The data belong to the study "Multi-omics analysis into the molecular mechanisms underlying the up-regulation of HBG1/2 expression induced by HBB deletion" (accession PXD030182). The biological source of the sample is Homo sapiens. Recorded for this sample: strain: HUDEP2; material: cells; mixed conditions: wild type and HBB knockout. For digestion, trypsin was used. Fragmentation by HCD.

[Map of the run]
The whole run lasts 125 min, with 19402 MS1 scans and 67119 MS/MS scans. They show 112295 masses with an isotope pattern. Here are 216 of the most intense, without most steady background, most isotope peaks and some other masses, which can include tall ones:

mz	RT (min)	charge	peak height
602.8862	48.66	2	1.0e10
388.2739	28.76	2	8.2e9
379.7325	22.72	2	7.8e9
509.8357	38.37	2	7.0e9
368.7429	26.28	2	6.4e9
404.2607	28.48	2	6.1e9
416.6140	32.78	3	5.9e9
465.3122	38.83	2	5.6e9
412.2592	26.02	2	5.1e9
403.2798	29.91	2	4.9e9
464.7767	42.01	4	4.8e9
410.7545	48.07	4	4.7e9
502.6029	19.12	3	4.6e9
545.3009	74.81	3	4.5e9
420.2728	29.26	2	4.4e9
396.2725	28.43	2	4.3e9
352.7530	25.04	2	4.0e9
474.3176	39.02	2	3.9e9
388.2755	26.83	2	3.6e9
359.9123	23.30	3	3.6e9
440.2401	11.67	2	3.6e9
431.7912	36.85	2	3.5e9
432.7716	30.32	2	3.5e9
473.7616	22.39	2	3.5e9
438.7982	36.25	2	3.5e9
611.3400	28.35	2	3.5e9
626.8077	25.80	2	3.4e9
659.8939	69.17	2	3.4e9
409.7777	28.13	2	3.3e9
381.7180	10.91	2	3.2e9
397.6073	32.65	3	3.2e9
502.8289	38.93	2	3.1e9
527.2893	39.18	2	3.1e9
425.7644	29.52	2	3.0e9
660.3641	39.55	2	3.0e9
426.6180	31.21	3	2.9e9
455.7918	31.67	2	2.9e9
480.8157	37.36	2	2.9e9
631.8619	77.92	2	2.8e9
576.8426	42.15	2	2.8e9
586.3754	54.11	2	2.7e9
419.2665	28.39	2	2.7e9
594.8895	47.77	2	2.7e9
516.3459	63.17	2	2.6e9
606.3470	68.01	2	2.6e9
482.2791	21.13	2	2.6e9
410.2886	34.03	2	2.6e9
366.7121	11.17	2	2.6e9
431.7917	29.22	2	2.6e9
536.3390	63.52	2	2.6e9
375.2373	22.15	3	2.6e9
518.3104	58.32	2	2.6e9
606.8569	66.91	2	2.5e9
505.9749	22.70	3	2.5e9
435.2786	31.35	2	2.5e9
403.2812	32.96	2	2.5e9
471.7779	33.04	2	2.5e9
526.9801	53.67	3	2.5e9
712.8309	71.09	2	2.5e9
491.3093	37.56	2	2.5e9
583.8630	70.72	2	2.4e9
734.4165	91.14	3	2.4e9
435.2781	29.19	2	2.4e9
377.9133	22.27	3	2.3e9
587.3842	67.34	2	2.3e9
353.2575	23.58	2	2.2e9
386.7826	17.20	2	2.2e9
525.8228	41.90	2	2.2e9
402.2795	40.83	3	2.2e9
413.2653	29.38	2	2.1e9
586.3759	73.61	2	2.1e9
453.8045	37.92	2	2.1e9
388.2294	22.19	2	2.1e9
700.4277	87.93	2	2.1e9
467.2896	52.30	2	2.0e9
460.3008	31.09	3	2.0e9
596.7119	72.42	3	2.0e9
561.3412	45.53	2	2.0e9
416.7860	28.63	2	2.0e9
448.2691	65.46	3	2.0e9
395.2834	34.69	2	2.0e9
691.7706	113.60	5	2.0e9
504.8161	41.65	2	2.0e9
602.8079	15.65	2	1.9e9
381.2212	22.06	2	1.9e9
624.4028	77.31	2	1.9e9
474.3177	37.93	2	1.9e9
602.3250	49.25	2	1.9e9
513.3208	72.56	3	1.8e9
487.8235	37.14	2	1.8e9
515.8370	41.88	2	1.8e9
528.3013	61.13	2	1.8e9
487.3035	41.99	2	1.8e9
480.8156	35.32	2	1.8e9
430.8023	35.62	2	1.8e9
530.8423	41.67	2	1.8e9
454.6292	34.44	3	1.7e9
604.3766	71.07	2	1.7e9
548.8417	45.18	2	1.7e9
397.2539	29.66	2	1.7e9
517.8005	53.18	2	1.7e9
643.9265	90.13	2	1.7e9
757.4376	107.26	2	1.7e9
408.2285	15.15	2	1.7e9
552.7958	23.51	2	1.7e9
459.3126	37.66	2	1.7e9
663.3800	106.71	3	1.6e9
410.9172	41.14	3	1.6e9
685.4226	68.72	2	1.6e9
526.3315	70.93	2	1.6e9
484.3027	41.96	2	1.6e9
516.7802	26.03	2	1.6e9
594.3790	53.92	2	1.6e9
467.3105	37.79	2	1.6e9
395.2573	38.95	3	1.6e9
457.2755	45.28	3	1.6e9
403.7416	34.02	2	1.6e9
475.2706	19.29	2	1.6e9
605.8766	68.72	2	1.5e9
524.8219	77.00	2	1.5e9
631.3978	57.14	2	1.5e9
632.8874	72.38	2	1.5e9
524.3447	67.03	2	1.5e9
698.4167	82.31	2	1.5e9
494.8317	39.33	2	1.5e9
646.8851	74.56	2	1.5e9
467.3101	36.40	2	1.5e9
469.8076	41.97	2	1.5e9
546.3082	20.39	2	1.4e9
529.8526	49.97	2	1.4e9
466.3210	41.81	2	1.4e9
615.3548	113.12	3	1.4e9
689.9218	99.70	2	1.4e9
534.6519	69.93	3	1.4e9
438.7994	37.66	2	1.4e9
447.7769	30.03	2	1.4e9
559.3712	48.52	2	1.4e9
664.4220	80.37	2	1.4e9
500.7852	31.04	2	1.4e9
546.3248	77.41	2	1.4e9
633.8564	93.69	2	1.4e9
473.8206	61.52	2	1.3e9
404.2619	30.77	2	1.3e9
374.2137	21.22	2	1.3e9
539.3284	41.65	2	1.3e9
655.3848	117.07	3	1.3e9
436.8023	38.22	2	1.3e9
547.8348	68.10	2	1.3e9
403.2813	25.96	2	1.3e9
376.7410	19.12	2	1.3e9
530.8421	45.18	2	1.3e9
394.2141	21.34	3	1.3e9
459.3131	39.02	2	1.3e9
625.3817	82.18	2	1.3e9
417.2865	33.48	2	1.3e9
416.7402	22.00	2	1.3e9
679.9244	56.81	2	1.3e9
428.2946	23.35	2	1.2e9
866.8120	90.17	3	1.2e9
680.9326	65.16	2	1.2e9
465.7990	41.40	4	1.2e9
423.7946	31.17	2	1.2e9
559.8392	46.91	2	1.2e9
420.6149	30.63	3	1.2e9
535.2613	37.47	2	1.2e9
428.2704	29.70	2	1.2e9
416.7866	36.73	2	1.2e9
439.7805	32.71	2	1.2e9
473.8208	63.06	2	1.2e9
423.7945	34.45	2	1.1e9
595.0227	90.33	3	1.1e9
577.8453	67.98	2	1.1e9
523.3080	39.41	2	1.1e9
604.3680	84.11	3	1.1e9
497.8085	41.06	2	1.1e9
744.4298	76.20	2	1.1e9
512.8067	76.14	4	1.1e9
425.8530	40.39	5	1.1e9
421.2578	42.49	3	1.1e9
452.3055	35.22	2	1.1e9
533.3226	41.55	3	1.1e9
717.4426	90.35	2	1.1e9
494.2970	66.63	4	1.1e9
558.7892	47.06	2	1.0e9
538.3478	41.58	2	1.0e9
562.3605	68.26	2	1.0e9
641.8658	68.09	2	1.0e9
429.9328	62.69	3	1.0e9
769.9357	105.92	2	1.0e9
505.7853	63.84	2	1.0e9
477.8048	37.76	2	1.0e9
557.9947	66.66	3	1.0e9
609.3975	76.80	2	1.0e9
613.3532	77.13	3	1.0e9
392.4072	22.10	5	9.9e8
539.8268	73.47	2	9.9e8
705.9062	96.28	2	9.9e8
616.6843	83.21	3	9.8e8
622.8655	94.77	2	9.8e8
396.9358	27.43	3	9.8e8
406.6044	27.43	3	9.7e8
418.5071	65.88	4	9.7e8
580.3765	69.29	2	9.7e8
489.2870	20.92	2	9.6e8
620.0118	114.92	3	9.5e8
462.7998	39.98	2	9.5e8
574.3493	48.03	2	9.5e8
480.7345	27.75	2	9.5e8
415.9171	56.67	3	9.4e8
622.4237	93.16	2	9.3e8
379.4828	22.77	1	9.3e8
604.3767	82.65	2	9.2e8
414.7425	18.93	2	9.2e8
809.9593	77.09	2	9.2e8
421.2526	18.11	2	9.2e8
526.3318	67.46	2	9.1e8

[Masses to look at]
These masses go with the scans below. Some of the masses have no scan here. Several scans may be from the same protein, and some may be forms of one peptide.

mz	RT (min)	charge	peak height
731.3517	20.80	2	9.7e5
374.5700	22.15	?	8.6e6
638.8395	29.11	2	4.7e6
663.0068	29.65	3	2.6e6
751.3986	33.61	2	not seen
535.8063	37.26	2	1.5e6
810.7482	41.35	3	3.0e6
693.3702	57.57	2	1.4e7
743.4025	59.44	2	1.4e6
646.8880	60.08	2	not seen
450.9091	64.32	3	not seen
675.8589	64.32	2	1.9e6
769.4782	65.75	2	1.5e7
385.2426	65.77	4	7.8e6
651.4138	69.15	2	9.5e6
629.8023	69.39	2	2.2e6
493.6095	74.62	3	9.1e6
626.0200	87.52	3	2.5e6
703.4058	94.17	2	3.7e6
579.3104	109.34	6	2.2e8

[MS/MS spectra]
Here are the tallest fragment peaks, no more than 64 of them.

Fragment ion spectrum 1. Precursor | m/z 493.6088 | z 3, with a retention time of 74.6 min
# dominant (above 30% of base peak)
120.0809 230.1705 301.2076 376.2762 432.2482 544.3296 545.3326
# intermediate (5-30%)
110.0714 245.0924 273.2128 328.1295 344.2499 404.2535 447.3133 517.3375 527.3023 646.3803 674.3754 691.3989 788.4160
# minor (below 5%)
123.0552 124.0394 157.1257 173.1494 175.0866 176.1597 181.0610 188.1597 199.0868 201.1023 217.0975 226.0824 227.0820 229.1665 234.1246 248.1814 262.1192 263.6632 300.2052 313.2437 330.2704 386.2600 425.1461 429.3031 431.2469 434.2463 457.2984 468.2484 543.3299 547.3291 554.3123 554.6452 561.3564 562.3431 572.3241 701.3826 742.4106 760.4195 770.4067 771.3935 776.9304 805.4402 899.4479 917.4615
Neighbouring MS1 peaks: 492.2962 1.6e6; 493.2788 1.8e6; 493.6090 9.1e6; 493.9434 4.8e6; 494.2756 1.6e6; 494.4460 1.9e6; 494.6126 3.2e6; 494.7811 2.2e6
Sequence: [TMT6plex]-AMIENFN[Ammonia-loss]AK[TMT6plex]
Probability correct: 0.75
Assigned peaks: 376.2762 = y(1), 447.3133 = y(2), 544.3296 = y(3), 691.3989 = y(4), 805.4402 = y(5), 301.2076 = b(1), 432.2482 = b(2), 545.3326 = b(3), 674.3754 = b(4), 788.4160 = b(5), 429.3031 = y(2)-H2O, 527.3023 = y(3)-NH3, 770.4067 = b(5)-H2O, 771.3935 = b(5)-NH3, 273.2128 = a(1), 404.2535 = a(2), 517.3375 = a(3), 646.3803 = a(4), 760.4195 = a(5), 217.0975 = internal FN[Ammonia-loss]-CO, 234.1246 = internal NF-CO, 245.0924 = internal FN[Ammonia-loss], 262.1192 = internal NF, 120.0809 = imm F, 230.1705 = cleaved tag

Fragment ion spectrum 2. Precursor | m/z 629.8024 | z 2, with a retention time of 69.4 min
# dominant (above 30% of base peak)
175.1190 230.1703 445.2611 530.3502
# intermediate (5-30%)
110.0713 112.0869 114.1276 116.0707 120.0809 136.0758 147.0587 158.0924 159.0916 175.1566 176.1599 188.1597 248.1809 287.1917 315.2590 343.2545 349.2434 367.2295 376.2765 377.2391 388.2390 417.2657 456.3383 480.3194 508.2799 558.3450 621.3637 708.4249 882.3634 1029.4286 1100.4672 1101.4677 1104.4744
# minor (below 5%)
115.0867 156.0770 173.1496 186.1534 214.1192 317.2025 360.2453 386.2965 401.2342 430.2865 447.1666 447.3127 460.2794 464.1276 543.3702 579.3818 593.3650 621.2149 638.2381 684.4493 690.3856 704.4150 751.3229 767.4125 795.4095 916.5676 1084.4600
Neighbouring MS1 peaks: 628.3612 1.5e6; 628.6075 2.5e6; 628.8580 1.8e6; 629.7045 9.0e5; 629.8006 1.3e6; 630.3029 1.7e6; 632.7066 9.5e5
Sequence: [+229.1629]-FMIC[+71.0371]C[+71.0371]DR
Probability correct: 0.90
Assigned peaks: 175.1190 = y(1), 638.2381 = y(4), 751.3229 = y(5), 882.3634 = y(6), 377.2391 = b(1), 508.2799 = b(2), 621.3637 = b(3), 795.4095 = b(4), 158.0924 = y(1)-NH3, 447.1666 = y(3)-NH3, 621.2149 = y(4)-NH3, 349.2434 = a(1), 593.3650 = a(3), 767.4125 = a(4), 464.1276 = internal C[+71.0371]C[+71.0371]D, 112.0869 = imm R-NH3, 120.0809 = imm F, 230.1703 = cleaved tag

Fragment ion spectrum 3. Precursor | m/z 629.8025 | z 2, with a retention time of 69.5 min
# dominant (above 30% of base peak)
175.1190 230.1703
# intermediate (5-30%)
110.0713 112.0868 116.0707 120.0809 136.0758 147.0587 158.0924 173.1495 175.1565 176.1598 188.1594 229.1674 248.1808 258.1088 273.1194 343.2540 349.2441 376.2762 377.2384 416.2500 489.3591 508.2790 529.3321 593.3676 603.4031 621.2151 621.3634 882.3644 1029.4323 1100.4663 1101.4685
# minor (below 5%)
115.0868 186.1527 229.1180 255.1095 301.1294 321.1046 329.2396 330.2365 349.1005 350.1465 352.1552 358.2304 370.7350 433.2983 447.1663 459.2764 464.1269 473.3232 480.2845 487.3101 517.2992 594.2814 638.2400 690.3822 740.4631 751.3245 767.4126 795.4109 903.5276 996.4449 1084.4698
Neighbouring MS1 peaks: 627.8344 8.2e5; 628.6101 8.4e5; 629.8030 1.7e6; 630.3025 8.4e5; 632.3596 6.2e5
The same precursor as scan 2 and at about the same time. Shared peaks include that scan's b(1), b(2), b(3), b(4), y(1), y(4), y(5) and y(6).
Sequence: [+229.1629]-FMIC[+71.0371]C[+71.0371]DR
Probability correct: 0.90
Assigned peaks: 175.1190 = y(1), 638.2400 = y(4), 751.3245 = y(5), 882.3644 = y(6), 377.2384 = b(1), 508.2790 = b(2), 621.3634 = b(3), 795.4109 = b(4), 158.0924 = y(1)-NH3, 273.1194 = y(2)-NH3, 447.1663 = y(3)-NH3, 621.2151 = y(4)-NH3, 349.2441 = a(1), 480.2845 = a(2), 593.3676 = a(3), 767.4126 = a(4), 464.1269 = internal C[+71.0371]C[+71.0371]D, 112.0868 = imm R-NH3, 120.0809 = imm F, 230.1703 = cleaved tag

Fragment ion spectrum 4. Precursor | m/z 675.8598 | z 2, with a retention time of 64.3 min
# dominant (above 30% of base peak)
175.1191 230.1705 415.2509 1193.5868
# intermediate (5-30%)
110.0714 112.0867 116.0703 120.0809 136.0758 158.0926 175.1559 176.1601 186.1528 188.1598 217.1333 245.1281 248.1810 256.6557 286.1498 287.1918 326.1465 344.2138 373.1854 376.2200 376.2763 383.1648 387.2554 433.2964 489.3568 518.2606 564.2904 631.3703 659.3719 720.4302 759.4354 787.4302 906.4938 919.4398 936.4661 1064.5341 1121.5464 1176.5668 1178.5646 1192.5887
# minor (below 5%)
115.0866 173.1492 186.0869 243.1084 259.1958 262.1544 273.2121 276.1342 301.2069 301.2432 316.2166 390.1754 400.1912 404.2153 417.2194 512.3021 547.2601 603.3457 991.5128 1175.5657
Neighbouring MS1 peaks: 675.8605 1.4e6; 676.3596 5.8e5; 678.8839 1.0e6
Sequence: [TMT6plex]-GGAPFQFGGQR
Probability correct: 0.99
Assigned peaks: 175.1191 = y(1), 417.2194 = y(4), 564.2904 = y(5), 936.4661 = y(8), 1064.5341 = y(10), 287.1918 = b(1), 344.2138 = b(2), 415.2509 = b(3), 512.3021 = b(4), 659.3719 = b(5), 787.4302 = b(6), 991.5128 = b(8), 158.0926 = y(1)-NH3, 286.1498 = y(2)-NH3, 400.1912 = y(4)-NH3, 547.2601 = y(5)-NH3, 919.4398 = y(8)-NH3, 259.1958 = a(1), 316.2166 = a(2), 387.2554 = a(3), 759.4354 = a(6), 243.1084 = internal GGQ, 373.1854 = internal PFQ, 390.1754 = internal QFGG, 112.0867 = imm R-NH3, 120.0809 = imm F, 230.1705 = cleaved tag

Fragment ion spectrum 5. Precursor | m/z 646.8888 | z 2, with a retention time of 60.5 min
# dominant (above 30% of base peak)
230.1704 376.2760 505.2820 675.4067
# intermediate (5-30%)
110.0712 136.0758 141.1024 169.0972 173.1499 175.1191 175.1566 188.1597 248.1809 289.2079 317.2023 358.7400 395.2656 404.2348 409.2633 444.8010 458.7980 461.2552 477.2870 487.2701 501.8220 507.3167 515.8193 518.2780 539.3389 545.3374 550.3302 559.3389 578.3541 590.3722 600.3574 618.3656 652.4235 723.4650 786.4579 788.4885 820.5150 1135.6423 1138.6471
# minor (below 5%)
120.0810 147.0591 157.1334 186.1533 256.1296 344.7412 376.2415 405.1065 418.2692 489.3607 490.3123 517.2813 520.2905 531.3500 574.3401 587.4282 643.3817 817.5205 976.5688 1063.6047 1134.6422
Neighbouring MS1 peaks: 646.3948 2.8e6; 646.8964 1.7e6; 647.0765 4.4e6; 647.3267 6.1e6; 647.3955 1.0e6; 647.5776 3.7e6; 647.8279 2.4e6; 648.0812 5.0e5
Sequence: [TMT6plex]-SSTIPAMK[TMT6plex]
Probability correct: 0.99
Assigned peaks: 376.2760 = y(1), 507.3167 = y(2), 578.3541 = y(3), 675.4067 = y(4), 788.4885 = y(5), 976.5688 = y(7), 317.2023 = b(1), 404.2348 = b(2), 505.2820 = b(3), 618.3656 = b(4), 786.4579 = b(6), 487.2701 = b(3)-H2O, 600.3574 = b(4)-H2O, 289.2079 = a(1), 376.2415 = a(2), 477.2870 = a(3), 590.3722 = a(4), 141.1024 = internal PA-CO, 169.0972 = internal PA, 230.1704 = cleaved tag

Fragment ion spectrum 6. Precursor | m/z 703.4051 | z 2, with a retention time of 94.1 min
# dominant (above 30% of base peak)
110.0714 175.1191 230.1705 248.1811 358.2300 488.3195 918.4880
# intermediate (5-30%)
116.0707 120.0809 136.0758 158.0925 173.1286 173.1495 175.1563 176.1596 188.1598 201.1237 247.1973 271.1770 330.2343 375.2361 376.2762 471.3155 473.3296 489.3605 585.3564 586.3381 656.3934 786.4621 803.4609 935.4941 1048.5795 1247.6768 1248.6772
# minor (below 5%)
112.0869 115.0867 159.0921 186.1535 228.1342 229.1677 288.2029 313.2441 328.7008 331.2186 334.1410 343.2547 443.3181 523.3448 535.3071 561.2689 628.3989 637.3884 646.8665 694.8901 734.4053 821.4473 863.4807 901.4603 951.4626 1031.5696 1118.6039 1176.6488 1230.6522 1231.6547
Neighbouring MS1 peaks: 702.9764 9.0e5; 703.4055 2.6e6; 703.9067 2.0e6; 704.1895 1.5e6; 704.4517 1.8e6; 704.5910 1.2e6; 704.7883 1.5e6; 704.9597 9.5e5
Sequence: [TMT6plex]-QLNAFDISLR
Probability correct: 0.99
Assigned peaks: 175.1191 = y(1), 288.2029 = y(2), 375.2361 = y(3), 488.3195 = y(4), 821.4473 = y(7), 935.4941 = y(8), 1048.5795 = y(9), 358.2300 = b(1), 471.3155 = b(2), 585.3564 = b(3), 656.3934 = b(4), 803.4609 = b(5), 918.4880 = b(6), 1031.5696 = b(7), 1118.6039 = b(8), 158.0925 = y(1)-NH3, 271.1770 = y(2)-NH3, 901.4603 = b(6)-NH3, 330.2343 = a(1), 443.3181 = a(2), 628.3989 = a(4), 694.8901 = prec-NH3 2+, 173.1286 = internal IS-CO, 201.1237 = internal IS, 228.1342 = internal LN, 334.1410 = internal AFD, 112.0869 = imm R-NH3, 120.0809 = imm F, 230.1705 = cleaved tag

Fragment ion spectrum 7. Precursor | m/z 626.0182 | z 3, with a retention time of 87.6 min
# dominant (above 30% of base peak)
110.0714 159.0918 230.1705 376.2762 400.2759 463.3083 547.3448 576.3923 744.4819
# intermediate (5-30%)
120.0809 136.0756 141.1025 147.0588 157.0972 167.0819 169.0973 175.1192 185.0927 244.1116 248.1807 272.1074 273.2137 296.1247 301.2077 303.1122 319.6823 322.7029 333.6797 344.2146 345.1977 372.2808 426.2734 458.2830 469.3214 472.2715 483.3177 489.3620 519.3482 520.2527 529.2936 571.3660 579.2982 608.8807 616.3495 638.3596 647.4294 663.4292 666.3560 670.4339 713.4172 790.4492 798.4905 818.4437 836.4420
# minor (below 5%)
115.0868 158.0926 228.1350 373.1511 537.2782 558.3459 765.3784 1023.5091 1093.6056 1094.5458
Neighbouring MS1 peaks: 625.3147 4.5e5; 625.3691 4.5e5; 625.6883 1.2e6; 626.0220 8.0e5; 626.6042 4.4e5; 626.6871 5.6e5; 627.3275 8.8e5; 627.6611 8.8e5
Sequence: no confident match

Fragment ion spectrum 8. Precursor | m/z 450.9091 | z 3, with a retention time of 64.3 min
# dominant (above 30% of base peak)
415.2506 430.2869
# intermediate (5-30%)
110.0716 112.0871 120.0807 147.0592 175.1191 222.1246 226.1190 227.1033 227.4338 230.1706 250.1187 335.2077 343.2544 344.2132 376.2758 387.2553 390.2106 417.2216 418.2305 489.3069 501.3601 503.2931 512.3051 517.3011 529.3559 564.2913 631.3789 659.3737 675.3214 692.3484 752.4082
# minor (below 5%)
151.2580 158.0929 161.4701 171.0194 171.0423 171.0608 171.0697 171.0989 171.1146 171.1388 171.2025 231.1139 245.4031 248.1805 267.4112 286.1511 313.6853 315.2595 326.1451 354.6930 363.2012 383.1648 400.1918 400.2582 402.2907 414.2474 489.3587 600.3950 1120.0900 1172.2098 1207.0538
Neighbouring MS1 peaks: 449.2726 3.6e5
Same neutral mass as scan 4, at another charge and at about the same time. Recurring here: that scan's b(2), b(3), b(4), b(5), y(1), y(4) and y(5).
Sequence: [TMT6plex]-GGAPFQFGGQR
Probability correct: 0.99
Assigned peaks: 175.1191 = y(1), 417.2216 = y(4), 564.2913 = y(5), 692.3484 = y(6), 344.2132 = b(2), 415.2506 = b(3), 512.3051 = b(4), 659.3737 = b(5), 158.0929 = y(1)-NH3, 286.1511 = y(2)-NH3, 400.1918 = y(4)-NH3, 675.3214 = y(6)-NH3, 387.2553 = a(3), 631.3789 = a(5), 226.1190 = internal GAP, 112.0871 = imm R-NH3, 120.0807 = imm F, 230.1706 = cleaved tag

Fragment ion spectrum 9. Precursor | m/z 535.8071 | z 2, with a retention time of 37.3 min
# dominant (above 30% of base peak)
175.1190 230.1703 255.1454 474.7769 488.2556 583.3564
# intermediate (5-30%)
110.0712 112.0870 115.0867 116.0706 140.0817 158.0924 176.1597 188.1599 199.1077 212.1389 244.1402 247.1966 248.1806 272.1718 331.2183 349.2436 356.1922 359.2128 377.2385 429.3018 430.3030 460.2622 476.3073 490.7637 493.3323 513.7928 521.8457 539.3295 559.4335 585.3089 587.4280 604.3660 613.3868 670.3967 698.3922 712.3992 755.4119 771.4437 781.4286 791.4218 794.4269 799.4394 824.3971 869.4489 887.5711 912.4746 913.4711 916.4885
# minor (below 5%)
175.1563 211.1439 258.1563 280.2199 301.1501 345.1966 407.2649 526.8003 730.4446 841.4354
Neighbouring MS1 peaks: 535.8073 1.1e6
Sequence: [TMT6plex]-EEPLTPR
Probability correct: 0.99
Assigned peaks: 175.1190 = y(1), 272.1718 = y(2), 583.3564 = y(5), 712.3992 = y(6), 359.2128 = b(1), 488.2556 = b(2), 585.3089 = b(3), 698.3922 = b(4), 799.4394 = b(5), 158.0924 = y(1)-NH3, 255.1454 = y(2)-NH3, 356.1922 = y(3)-NH3, 781.4286 = b(5)-H2O, 331.2183 = a(1), 460.2622 = a(2), 670.3967 = a(4), 771.4437 = a(5), 526.8003 = prec-H2O 2+, 112.0870 = imm R-NH3, 230.1703 = cleaved tag

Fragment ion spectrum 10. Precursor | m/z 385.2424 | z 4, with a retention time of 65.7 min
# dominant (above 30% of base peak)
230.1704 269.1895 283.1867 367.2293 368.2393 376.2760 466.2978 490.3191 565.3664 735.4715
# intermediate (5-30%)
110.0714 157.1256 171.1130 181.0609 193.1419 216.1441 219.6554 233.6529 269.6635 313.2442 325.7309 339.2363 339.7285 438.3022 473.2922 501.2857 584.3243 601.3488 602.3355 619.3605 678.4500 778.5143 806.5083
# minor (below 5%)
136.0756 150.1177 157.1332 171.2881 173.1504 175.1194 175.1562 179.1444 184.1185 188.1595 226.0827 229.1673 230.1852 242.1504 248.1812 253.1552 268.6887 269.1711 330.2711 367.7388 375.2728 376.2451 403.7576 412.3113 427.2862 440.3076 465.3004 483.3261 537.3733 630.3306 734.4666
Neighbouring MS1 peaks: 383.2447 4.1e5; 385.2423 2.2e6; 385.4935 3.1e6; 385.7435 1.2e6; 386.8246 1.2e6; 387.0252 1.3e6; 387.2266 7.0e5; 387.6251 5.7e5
Sequence: [TMT6plex]-HVVLGAIENK[TMT6plex]
Probability correct: 0.99
Assigned peaks: 376.2760 = y(1), 490.3191 = y(2), 619.3605 = y(3), 367.2293 = b(1), 184.1185 = b(1) 2+, 466.2978 = b(2), 233.6529 = b(2) 2+, 565.3664 = b(3), 283.1867 = b(3) 2+, 678.4500 = b(4), 339.7285 = b(4) 2+, 735.4715 = b(5), 368.2393 = b(5) 2+, 806.5083 = b(6), 403.7576 = b(6) 2+, 473.2922 = y(2)-NH3, 601.3488 = y(3)-H2O, 602.3355 = y(3)-NH3, 339.2363 = a(1), 438.3022 = a(2), 537.3733 = a(3), 778.5143 = a(6), 171.1130 = internal LG, 242.1504 = internal LGA, 110.0714 = imm H, 230.1704 = cleaved tag

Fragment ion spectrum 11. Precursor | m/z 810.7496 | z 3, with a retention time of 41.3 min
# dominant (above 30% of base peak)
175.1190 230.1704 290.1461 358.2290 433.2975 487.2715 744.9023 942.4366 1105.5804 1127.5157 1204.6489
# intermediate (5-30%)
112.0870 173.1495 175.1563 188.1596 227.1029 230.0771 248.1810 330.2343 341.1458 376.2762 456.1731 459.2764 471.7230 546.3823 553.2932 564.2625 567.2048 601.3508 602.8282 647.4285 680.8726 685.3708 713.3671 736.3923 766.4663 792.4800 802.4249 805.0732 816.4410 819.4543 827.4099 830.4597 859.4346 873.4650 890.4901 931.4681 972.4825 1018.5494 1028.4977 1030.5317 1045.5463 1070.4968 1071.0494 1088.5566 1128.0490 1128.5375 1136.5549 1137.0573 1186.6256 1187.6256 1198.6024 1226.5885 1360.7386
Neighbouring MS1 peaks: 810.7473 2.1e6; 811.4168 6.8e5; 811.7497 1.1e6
Sequence: [TMT6plex]-QEPENDQGVVSQAGK[TMT6plex]DDR
Probability correct: 0.99
Assigned peaks: 175.1190 = y(1), 290.1461 = y(2), 819.4543 = y(5), 890.4901 = y(6), 1018.5494 = y(7), 1105.5804 = y(8), 553.2932 = y(8) 2+, 1204.6489 = y(9), 602.8282 = y(9) 2+, 1360.7386 = y(11), 680.8726 = y(11) 2+, 744.9023 = y(12) 2+, 859.4346 = y(14) 2+, 972.4825 = y(16) 2+, 358.2290 = b(1), 487.2715 = b(2), 713.3671 = b(4), 827.4099 = b(5), 942.4366 = b(6), 1070.4968 = b(7), 1127.5157 = b(8), 1226.5885 = b(9), 1071.0494 = b(16) 2+, 873.4650 = y(6)-NH3, 1088.5566 = y(8)-NH3, 1187.6256 = y(9)-NH3, 736.3923 = y(12)-NH3 2+, 1028.4977 = y(17)-NH3 2+, 330.2343 = a(1), 459.2764 = a(2), 685.3708 = a(4), 805.0732 = prec-NH3 3+, 227.1029 = internal EP, 230.0771 = internal ND, 341.1458 = internal PEN, 456.1731 = internal PEND, 601.3508 = internal AGK[TMT6plex]D, 112.0870 = imm R-NH3, 230.1704 = cleaved tag

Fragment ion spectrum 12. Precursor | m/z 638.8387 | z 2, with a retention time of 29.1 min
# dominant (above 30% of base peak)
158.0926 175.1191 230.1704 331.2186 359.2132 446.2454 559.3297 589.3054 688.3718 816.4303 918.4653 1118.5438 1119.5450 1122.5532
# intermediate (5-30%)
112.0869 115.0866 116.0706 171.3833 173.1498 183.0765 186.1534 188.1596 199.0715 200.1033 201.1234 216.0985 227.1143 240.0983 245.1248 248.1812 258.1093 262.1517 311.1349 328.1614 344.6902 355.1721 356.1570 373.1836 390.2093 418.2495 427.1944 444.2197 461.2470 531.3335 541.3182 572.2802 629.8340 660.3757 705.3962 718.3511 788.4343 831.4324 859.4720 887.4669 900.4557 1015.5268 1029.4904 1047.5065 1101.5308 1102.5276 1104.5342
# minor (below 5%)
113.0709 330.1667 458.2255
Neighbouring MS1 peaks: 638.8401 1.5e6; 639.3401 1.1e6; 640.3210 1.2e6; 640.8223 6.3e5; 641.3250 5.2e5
Sequence: [TMT6plex]-ESLEQAQSR
Probability correct: 0.99
Assigned peaks: 175.1191 = y(1), 262.1517 = y(2), 390.2093 = y(3), 461.2470 = y(4), 589.3054 = y(5), 718.3511 = y(6), 831.4324 = y(7), 918.4653 = y(8), 359.2132 = b(1), 446.2454 = b(2), 559.3297 = b(3), 688.3718 = b(4), 816.4303 = b(5), 887.4669 = b(6), 1015.5268 = b(7), 158.0926 = y(1)-NH3, 245.1248 = y(2)-NH3, 373.1836 = y(3)-NH3, 444.2197 = y(4)-NH3, 572.2802 = y(5)-NH3, 900.4557 = y(8)-H2O, 541.3182 = b(3)-H2O, 331.2186 = a(1), 418.2495 = a(2), 531.3335 = a(3), 660.3757 = a(4), 788.4343 = a(5), 859.4720 = a(6), 629.8340 = prec-H2O 2+, 200.1033 = internal QA, 201.1234 = internal SL, 216.0985 = internal QS, 240.0983 = internal EQ-H2O, 258.1093 = internal EQ, 328.1614 = internal QAQ, 330.1667 = internal SLE, 458.2255 = internal SLEQ, 112.0869 = imm R-NH3, 230.1704 = cleaved tag

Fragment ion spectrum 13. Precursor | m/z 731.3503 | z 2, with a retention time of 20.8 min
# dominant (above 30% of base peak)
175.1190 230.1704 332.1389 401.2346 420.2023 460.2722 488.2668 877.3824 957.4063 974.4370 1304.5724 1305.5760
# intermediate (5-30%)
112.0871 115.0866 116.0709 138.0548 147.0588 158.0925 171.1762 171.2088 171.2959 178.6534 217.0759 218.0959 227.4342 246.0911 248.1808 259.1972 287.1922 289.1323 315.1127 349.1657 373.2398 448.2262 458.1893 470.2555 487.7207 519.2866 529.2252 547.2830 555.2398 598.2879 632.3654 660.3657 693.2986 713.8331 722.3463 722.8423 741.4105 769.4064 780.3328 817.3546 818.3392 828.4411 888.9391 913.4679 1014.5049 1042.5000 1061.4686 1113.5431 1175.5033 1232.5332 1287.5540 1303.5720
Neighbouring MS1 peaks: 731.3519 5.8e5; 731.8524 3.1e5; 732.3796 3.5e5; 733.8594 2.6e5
Sequence: [+229.1629]-GNSPPSSGEAC[+71.0371]R
Probability correct: 0.90
Assigned peaks: 175.1190 = y(1), 349.1657 = y(2), 420.2023 = y(3), 693.2986 = y(6), 780.3328 = y(7), 877.3824 = y(8), 974.4370 = y(9), 487.7207 = y(9) 2+, 1061.4686 = y(10), 1175.5033 = y(11), 287.1922 = b(1), 401.2346 = b(2), 488.2668 = b(3), 769.4064 = b(6), 1042.5000 = b(9), 1113.5431 = b(10), 158.0925 = y(1)-NH3, 332.1389 = y(2)-NH3, 957.4063 = y(9)-NH3, 470.2555 = b(3)-H2O, 259.1972 = a(1), 373.2398 = a(2), 460.2722 = a(3), 741.4105 = a(6), 1014.5049 = a(9), 722.3463 = prec-H2O 2+, 722.8423 = prec-NH3 2+, 218.0959 = internal AC[+71.0371]-CO, 246.0911 = internal AC[+71.0371], 458.1893 = internal PSSGE, 529.2252 = internal PSSGEA, 555.2398 = internal PPSSGE, 112.0871 = imm R-NH3, 230.1704 = cleaved tag

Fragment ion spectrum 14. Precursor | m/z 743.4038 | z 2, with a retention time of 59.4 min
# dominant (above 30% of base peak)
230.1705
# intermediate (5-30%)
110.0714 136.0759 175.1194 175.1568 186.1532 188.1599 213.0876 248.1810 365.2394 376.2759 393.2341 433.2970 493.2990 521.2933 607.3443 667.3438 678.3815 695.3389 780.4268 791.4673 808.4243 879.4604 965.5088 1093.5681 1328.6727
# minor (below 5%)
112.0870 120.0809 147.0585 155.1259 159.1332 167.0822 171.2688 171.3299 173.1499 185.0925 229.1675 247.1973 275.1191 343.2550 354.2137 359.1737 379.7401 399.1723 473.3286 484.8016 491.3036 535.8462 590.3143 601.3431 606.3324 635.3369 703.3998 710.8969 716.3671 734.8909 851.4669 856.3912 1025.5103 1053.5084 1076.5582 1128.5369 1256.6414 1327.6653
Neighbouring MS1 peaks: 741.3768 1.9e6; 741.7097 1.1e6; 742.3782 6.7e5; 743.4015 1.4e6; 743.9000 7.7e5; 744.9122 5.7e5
Sequence: [+229.1629]-YQC[+71.0371]LAC[+71.0371]GK[+229.1629]
Probability correct: 0.90
Assigned peaks: 376.2759 = y(1), 433.2970 = y(2), 607.3443 = y(3), 678.3815 = y(4), 791.4673 = y(5), 965.5088 = y(6), 1093.5681 = y(7), 393.2341 = b(1), 521.2933 = b(2), 695.3389 = b(3), 808.4243 = b(4), 879.4604 = b(5), 1053.5084 = b(6), 590.3143 = y(3)-NH3, 365.2394 = a(1), 493.2990 = a(2), 667.3438 = a(3), 780.4268 = a(4), 851.4669 = a(5), 1025.5103 = a(6), 734.8909 = prec-NH3 2+, 359.1737 = internal C[+71.0371]LA, 136.0759 = imm Y, 230.1705 = cleaved tag

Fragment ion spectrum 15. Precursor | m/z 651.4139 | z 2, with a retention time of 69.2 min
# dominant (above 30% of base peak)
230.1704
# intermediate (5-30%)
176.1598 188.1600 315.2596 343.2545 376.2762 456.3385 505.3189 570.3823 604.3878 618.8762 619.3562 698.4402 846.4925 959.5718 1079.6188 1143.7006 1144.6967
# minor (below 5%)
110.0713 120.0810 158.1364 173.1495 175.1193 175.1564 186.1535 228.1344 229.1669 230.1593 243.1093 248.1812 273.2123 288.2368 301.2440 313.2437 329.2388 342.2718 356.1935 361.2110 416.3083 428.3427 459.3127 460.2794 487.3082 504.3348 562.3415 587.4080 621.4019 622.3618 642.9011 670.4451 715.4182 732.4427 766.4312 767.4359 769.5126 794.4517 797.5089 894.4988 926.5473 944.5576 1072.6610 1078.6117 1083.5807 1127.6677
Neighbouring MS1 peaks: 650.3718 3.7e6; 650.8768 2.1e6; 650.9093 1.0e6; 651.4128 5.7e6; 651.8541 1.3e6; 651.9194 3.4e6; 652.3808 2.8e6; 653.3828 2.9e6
Sequence: [TMT6plex]-ILNQVEK[TMT6plex]
Probability correct: 0.99
Assigned peaks: 376.2762 = y(1), 505.3189 = y(2), 604.3878 = y(3), 732.4427 = y(4), 846.4925 = y(5), 959.5718 = y(6), 343.2545 = b(1), 456.3385 = b(2), 570.3823 = b(3), 698.4402 = b(4), 797.5089 = b(5), 926.5473 = b(6), 487.3082 = y(2)-H2O, 715.4182 = y(4)-NH3, 315.2596 = a(1), 428.3427 = a(2), 670.4451 = a(4), 769.5126 = a(5), 642.9011 = prec-NH3 2+, 356.1935 = internal LNQ, 230.1704 = cleaved tag

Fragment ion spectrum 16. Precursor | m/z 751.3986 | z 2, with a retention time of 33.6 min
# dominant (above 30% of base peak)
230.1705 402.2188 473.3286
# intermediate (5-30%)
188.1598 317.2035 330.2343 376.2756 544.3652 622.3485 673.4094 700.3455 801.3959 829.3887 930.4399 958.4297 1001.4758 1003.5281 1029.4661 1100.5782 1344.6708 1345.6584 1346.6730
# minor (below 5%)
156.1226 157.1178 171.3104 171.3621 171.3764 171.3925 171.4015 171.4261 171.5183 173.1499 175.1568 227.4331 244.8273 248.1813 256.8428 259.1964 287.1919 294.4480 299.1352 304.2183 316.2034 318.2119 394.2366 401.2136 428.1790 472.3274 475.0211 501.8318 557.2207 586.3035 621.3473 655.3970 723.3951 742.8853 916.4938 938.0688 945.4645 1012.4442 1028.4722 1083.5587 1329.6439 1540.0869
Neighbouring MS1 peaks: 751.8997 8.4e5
Sequence: [TMT6plex]-GDPSNEEAPK[TMT6plex]
Probability correct: 0.99
Assigned peaks: 376.2756 = y(1), 473.3286 = y(2), 544.3652 = y(3), 673.4094 = y(4), 916.4938 = y(6), 1003.5281 = y(7), 1100.5782 = y(8), 287.1919 = b(1), 402.2188 = b(2), 586.3035 = b(4), 700.3455 = b(5), 829.3887 = b(6), 958.4297 = b(7), 1029.4661 = b(8), 655.3970 = y(4)-H2O, 1083.5587 = y(8)-NH3, 1012.4442 = b(8)-NH3, 259.1964 = a(1), 801.3959 = a(6), 930.4399 = a(7), 1001.4758 = a(8), 742.8853 = prec-NH3 2+, 299.1352 = internal PSN, 428.1790 = internal PSNE, 557.2207 = internal PSNEE, 230.1705 = cleaved tag

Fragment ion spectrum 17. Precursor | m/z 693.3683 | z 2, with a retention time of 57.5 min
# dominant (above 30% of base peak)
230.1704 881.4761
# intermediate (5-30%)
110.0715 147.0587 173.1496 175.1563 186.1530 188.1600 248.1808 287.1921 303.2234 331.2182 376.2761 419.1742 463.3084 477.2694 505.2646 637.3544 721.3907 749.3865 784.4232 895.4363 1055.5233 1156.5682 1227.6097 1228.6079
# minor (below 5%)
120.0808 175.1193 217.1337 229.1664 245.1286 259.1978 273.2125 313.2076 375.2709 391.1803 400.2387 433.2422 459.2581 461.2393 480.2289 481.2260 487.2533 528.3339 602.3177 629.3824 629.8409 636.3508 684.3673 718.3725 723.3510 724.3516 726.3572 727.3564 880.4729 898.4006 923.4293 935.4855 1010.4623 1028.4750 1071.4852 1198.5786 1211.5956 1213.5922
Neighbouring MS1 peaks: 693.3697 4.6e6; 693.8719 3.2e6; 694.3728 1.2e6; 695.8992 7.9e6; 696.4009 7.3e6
Sequence: [+229.1629]-TC[+71.0371]PFC[+71.0371]SK[+229.1629]
Probability correct: 0.90
Assigned peaks: 376.2761 = y(1), 463.3084 = y(2), 637.3544 = y(3), 784.4232 = y(4), 881.4761 = y(5), 1055.5233 = y(6), 331.2182 = b(1), 505.2646 = b(2), 602.3177 = b(3), 749.3865 = b(4), 923.4293 = b(5), 1010.4623 = b(6), 487.2533 = b(2)-H2O, 303.2234 = a(1), 477.2694 = a(2), 721.3907 = a(4), 895.4363 = a(5), 684.3673 = prec-H2O 2+, 217.1337 = internal PF-CO, 245.1286 = internal PF, 419.1742 = internal C[+71.0371]PF, 120.0808 = imm F, 230.1704 = cleaved tag

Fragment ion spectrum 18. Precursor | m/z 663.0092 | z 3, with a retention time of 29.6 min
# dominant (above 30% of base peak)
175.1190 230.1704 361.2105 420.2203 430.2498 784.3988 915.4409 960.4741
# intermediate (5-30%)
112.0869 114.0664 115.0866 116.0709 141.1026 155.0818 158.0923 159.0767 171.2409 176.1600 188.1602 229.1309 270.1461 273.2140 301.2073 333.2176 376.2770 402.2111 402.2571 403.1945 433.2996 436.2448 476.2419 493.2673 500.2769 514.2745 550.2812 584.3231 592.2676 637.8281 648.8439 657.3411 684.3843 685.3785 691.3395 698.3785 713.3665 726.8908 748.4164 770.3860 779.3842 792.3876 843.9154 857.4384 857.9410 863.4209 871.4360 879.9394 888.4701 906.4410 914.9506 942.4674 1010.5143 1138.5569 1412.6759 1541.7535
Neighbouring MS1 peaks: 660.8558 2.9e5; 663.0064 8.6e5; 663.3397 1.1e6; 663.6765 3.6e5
Sequence: [TMT6plex]-AEPGEGTRPATVGDSSAR
Probability correct: 0.99
Assigned peaks: 175.1190 = y(1), 420.2203 = y(4), 592.2676 = y(6), 691.3395 = y(7), 792.3876 = y(8), 863.4209 = y(9), 960.4741 = y(10), 637.8281 = y(13) 2+, 779.3842 = y(16) 2+, 843.9154 = y(17) 2+, 301.2073 = b(1), 430.2498 = b(2), 584.3231 = b(4), 713.3665 = b(5), 770.3860 = b(6), 871.4360 = b(7), 514.2745 = b(8) 2+, 648.8439 = b(11) 2+, 698.3785 = b(12) 2+, 726.8908 = b(13) 2+, 784.3988 = b(14) 2+, 158.0923 = y(1)-NH3, 229.1309 = y(2)-NH3, 402.2111 = y(4)-H2O, 403.1945 = y(4)-NH3, 942.4674 = y(10)-H2O, 550.2812 = y(11)-NH3 2+, 1010.5143 = b(8)-NH3, 273.2140 = a(1), 402.2571 = a(2), 155.0818 = internal PG, 159.0767 = internal GT, 270.1461 = internal PAT, 112.0869 = imm R-NH3, 230.1704 = cleaved tag

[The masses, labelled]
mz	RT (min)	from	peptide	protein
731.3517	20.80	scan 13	[+229.1629]-GNSPPSSGEAC[+71.0371]R	NAA10
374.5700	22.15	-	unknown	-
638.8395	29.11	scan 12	[TMT6plex]-ESLEQAQSR	RAPGEF2
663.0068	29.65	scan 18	[TMT6plex]-AEPGEGTRPATVGDSSAR	DIDO1
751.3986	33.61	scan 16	[TMT6plex]-GDPSNEEAPK[TMT6plex]	DIDO1
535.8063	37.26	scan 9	[TMT6plex]-EEPLTPR	INPPL1
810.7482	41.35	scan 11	[TMT6plex]-QEPENDQGVVSQAGK[TMT6plex]DDR	DIDO1
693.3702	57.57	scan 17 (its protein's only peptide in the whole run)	[+229.1629]-TC[+71.0371]PFC[+71.0371]SK[+229.1629]	PTGES2 (rests on one peptide)
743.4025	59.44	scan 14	[+229.1629]-YQC[+71.0371]LAC[+71.0371]GK[+229.1629]	ZBTB33
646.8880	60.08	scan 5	[TMT6plex]-SSTIPAMK[TMT6plex]	ZBTB33
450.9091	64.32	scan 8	[TMT6plex]-GGAPFQFGGQR	DIDO1
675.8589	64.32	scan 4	[TMT6plex]-GGAPFQFGGQR	DIDO1
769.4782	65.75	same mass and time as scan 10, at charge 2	[TMT6plex]-HVVLGAIENK[TMT6plex]	NAA10
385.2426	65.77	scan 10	[TMT6plex]-HVVLGAIENK[TMT6plex]	NAA10
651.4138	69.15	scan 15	[TMT6plex]-ILNQVEK[TMT6plex]	RAPGEF2
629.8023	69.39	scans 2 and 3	[+229.1629]-FMIC[+71.0371]C[+71.0371]DR	DIDO1
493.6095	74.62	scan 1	[TMT6plex]-AMIENFN[Ammonia-loss]AK[TMT6plex] (uncertain)	NAA10 (or a close relative), if the peptide is right
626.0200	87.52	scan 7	unknown	-
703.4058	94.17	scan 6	[TMT6plex]-QLNAFDISLR	INPPL1
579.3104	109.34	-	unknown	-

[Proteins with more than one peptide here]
- Scans 2, 3, 4, 8, 11, 16 and 18: 5 peptides of Death-inducer obliterator 1 (DIDO1, Q9BTC0). These scans cover residues 5-14, 217-234, 281-287, 1636-1653 and 1883-1893 of its 2240 residues.
- Scans 5 and 14: 2 peptides of Transcriptional regulator Kaiso (ZBTB33, Q86T24). These scans cover residues 550-557 and 604-611 of its 672 residues.
- Scans 6 and 9: 2 peptides of Phosphatidylinositol 3,4,5-trisphosphate 5-phosphatase 2 (INPPL1, O15357). These scans cover residues 589-598 and 954-960 of its 1258 residues.
- Scans 10 and 13: 2 peptides of N-alpha-acetyltransferase 10 (NAA10, P41227). These scans cover residues 170-179 and 184-195 of its 235 residues. Scan 1 may belong here too.
- Scans 12 and 15: 2 peptides of Rap guanine nucleotide exchange factor 2 (RAPGEF2, Q9Y4G8). These scans cover residues 234-240 and 1315-1323 of its 1499 residues.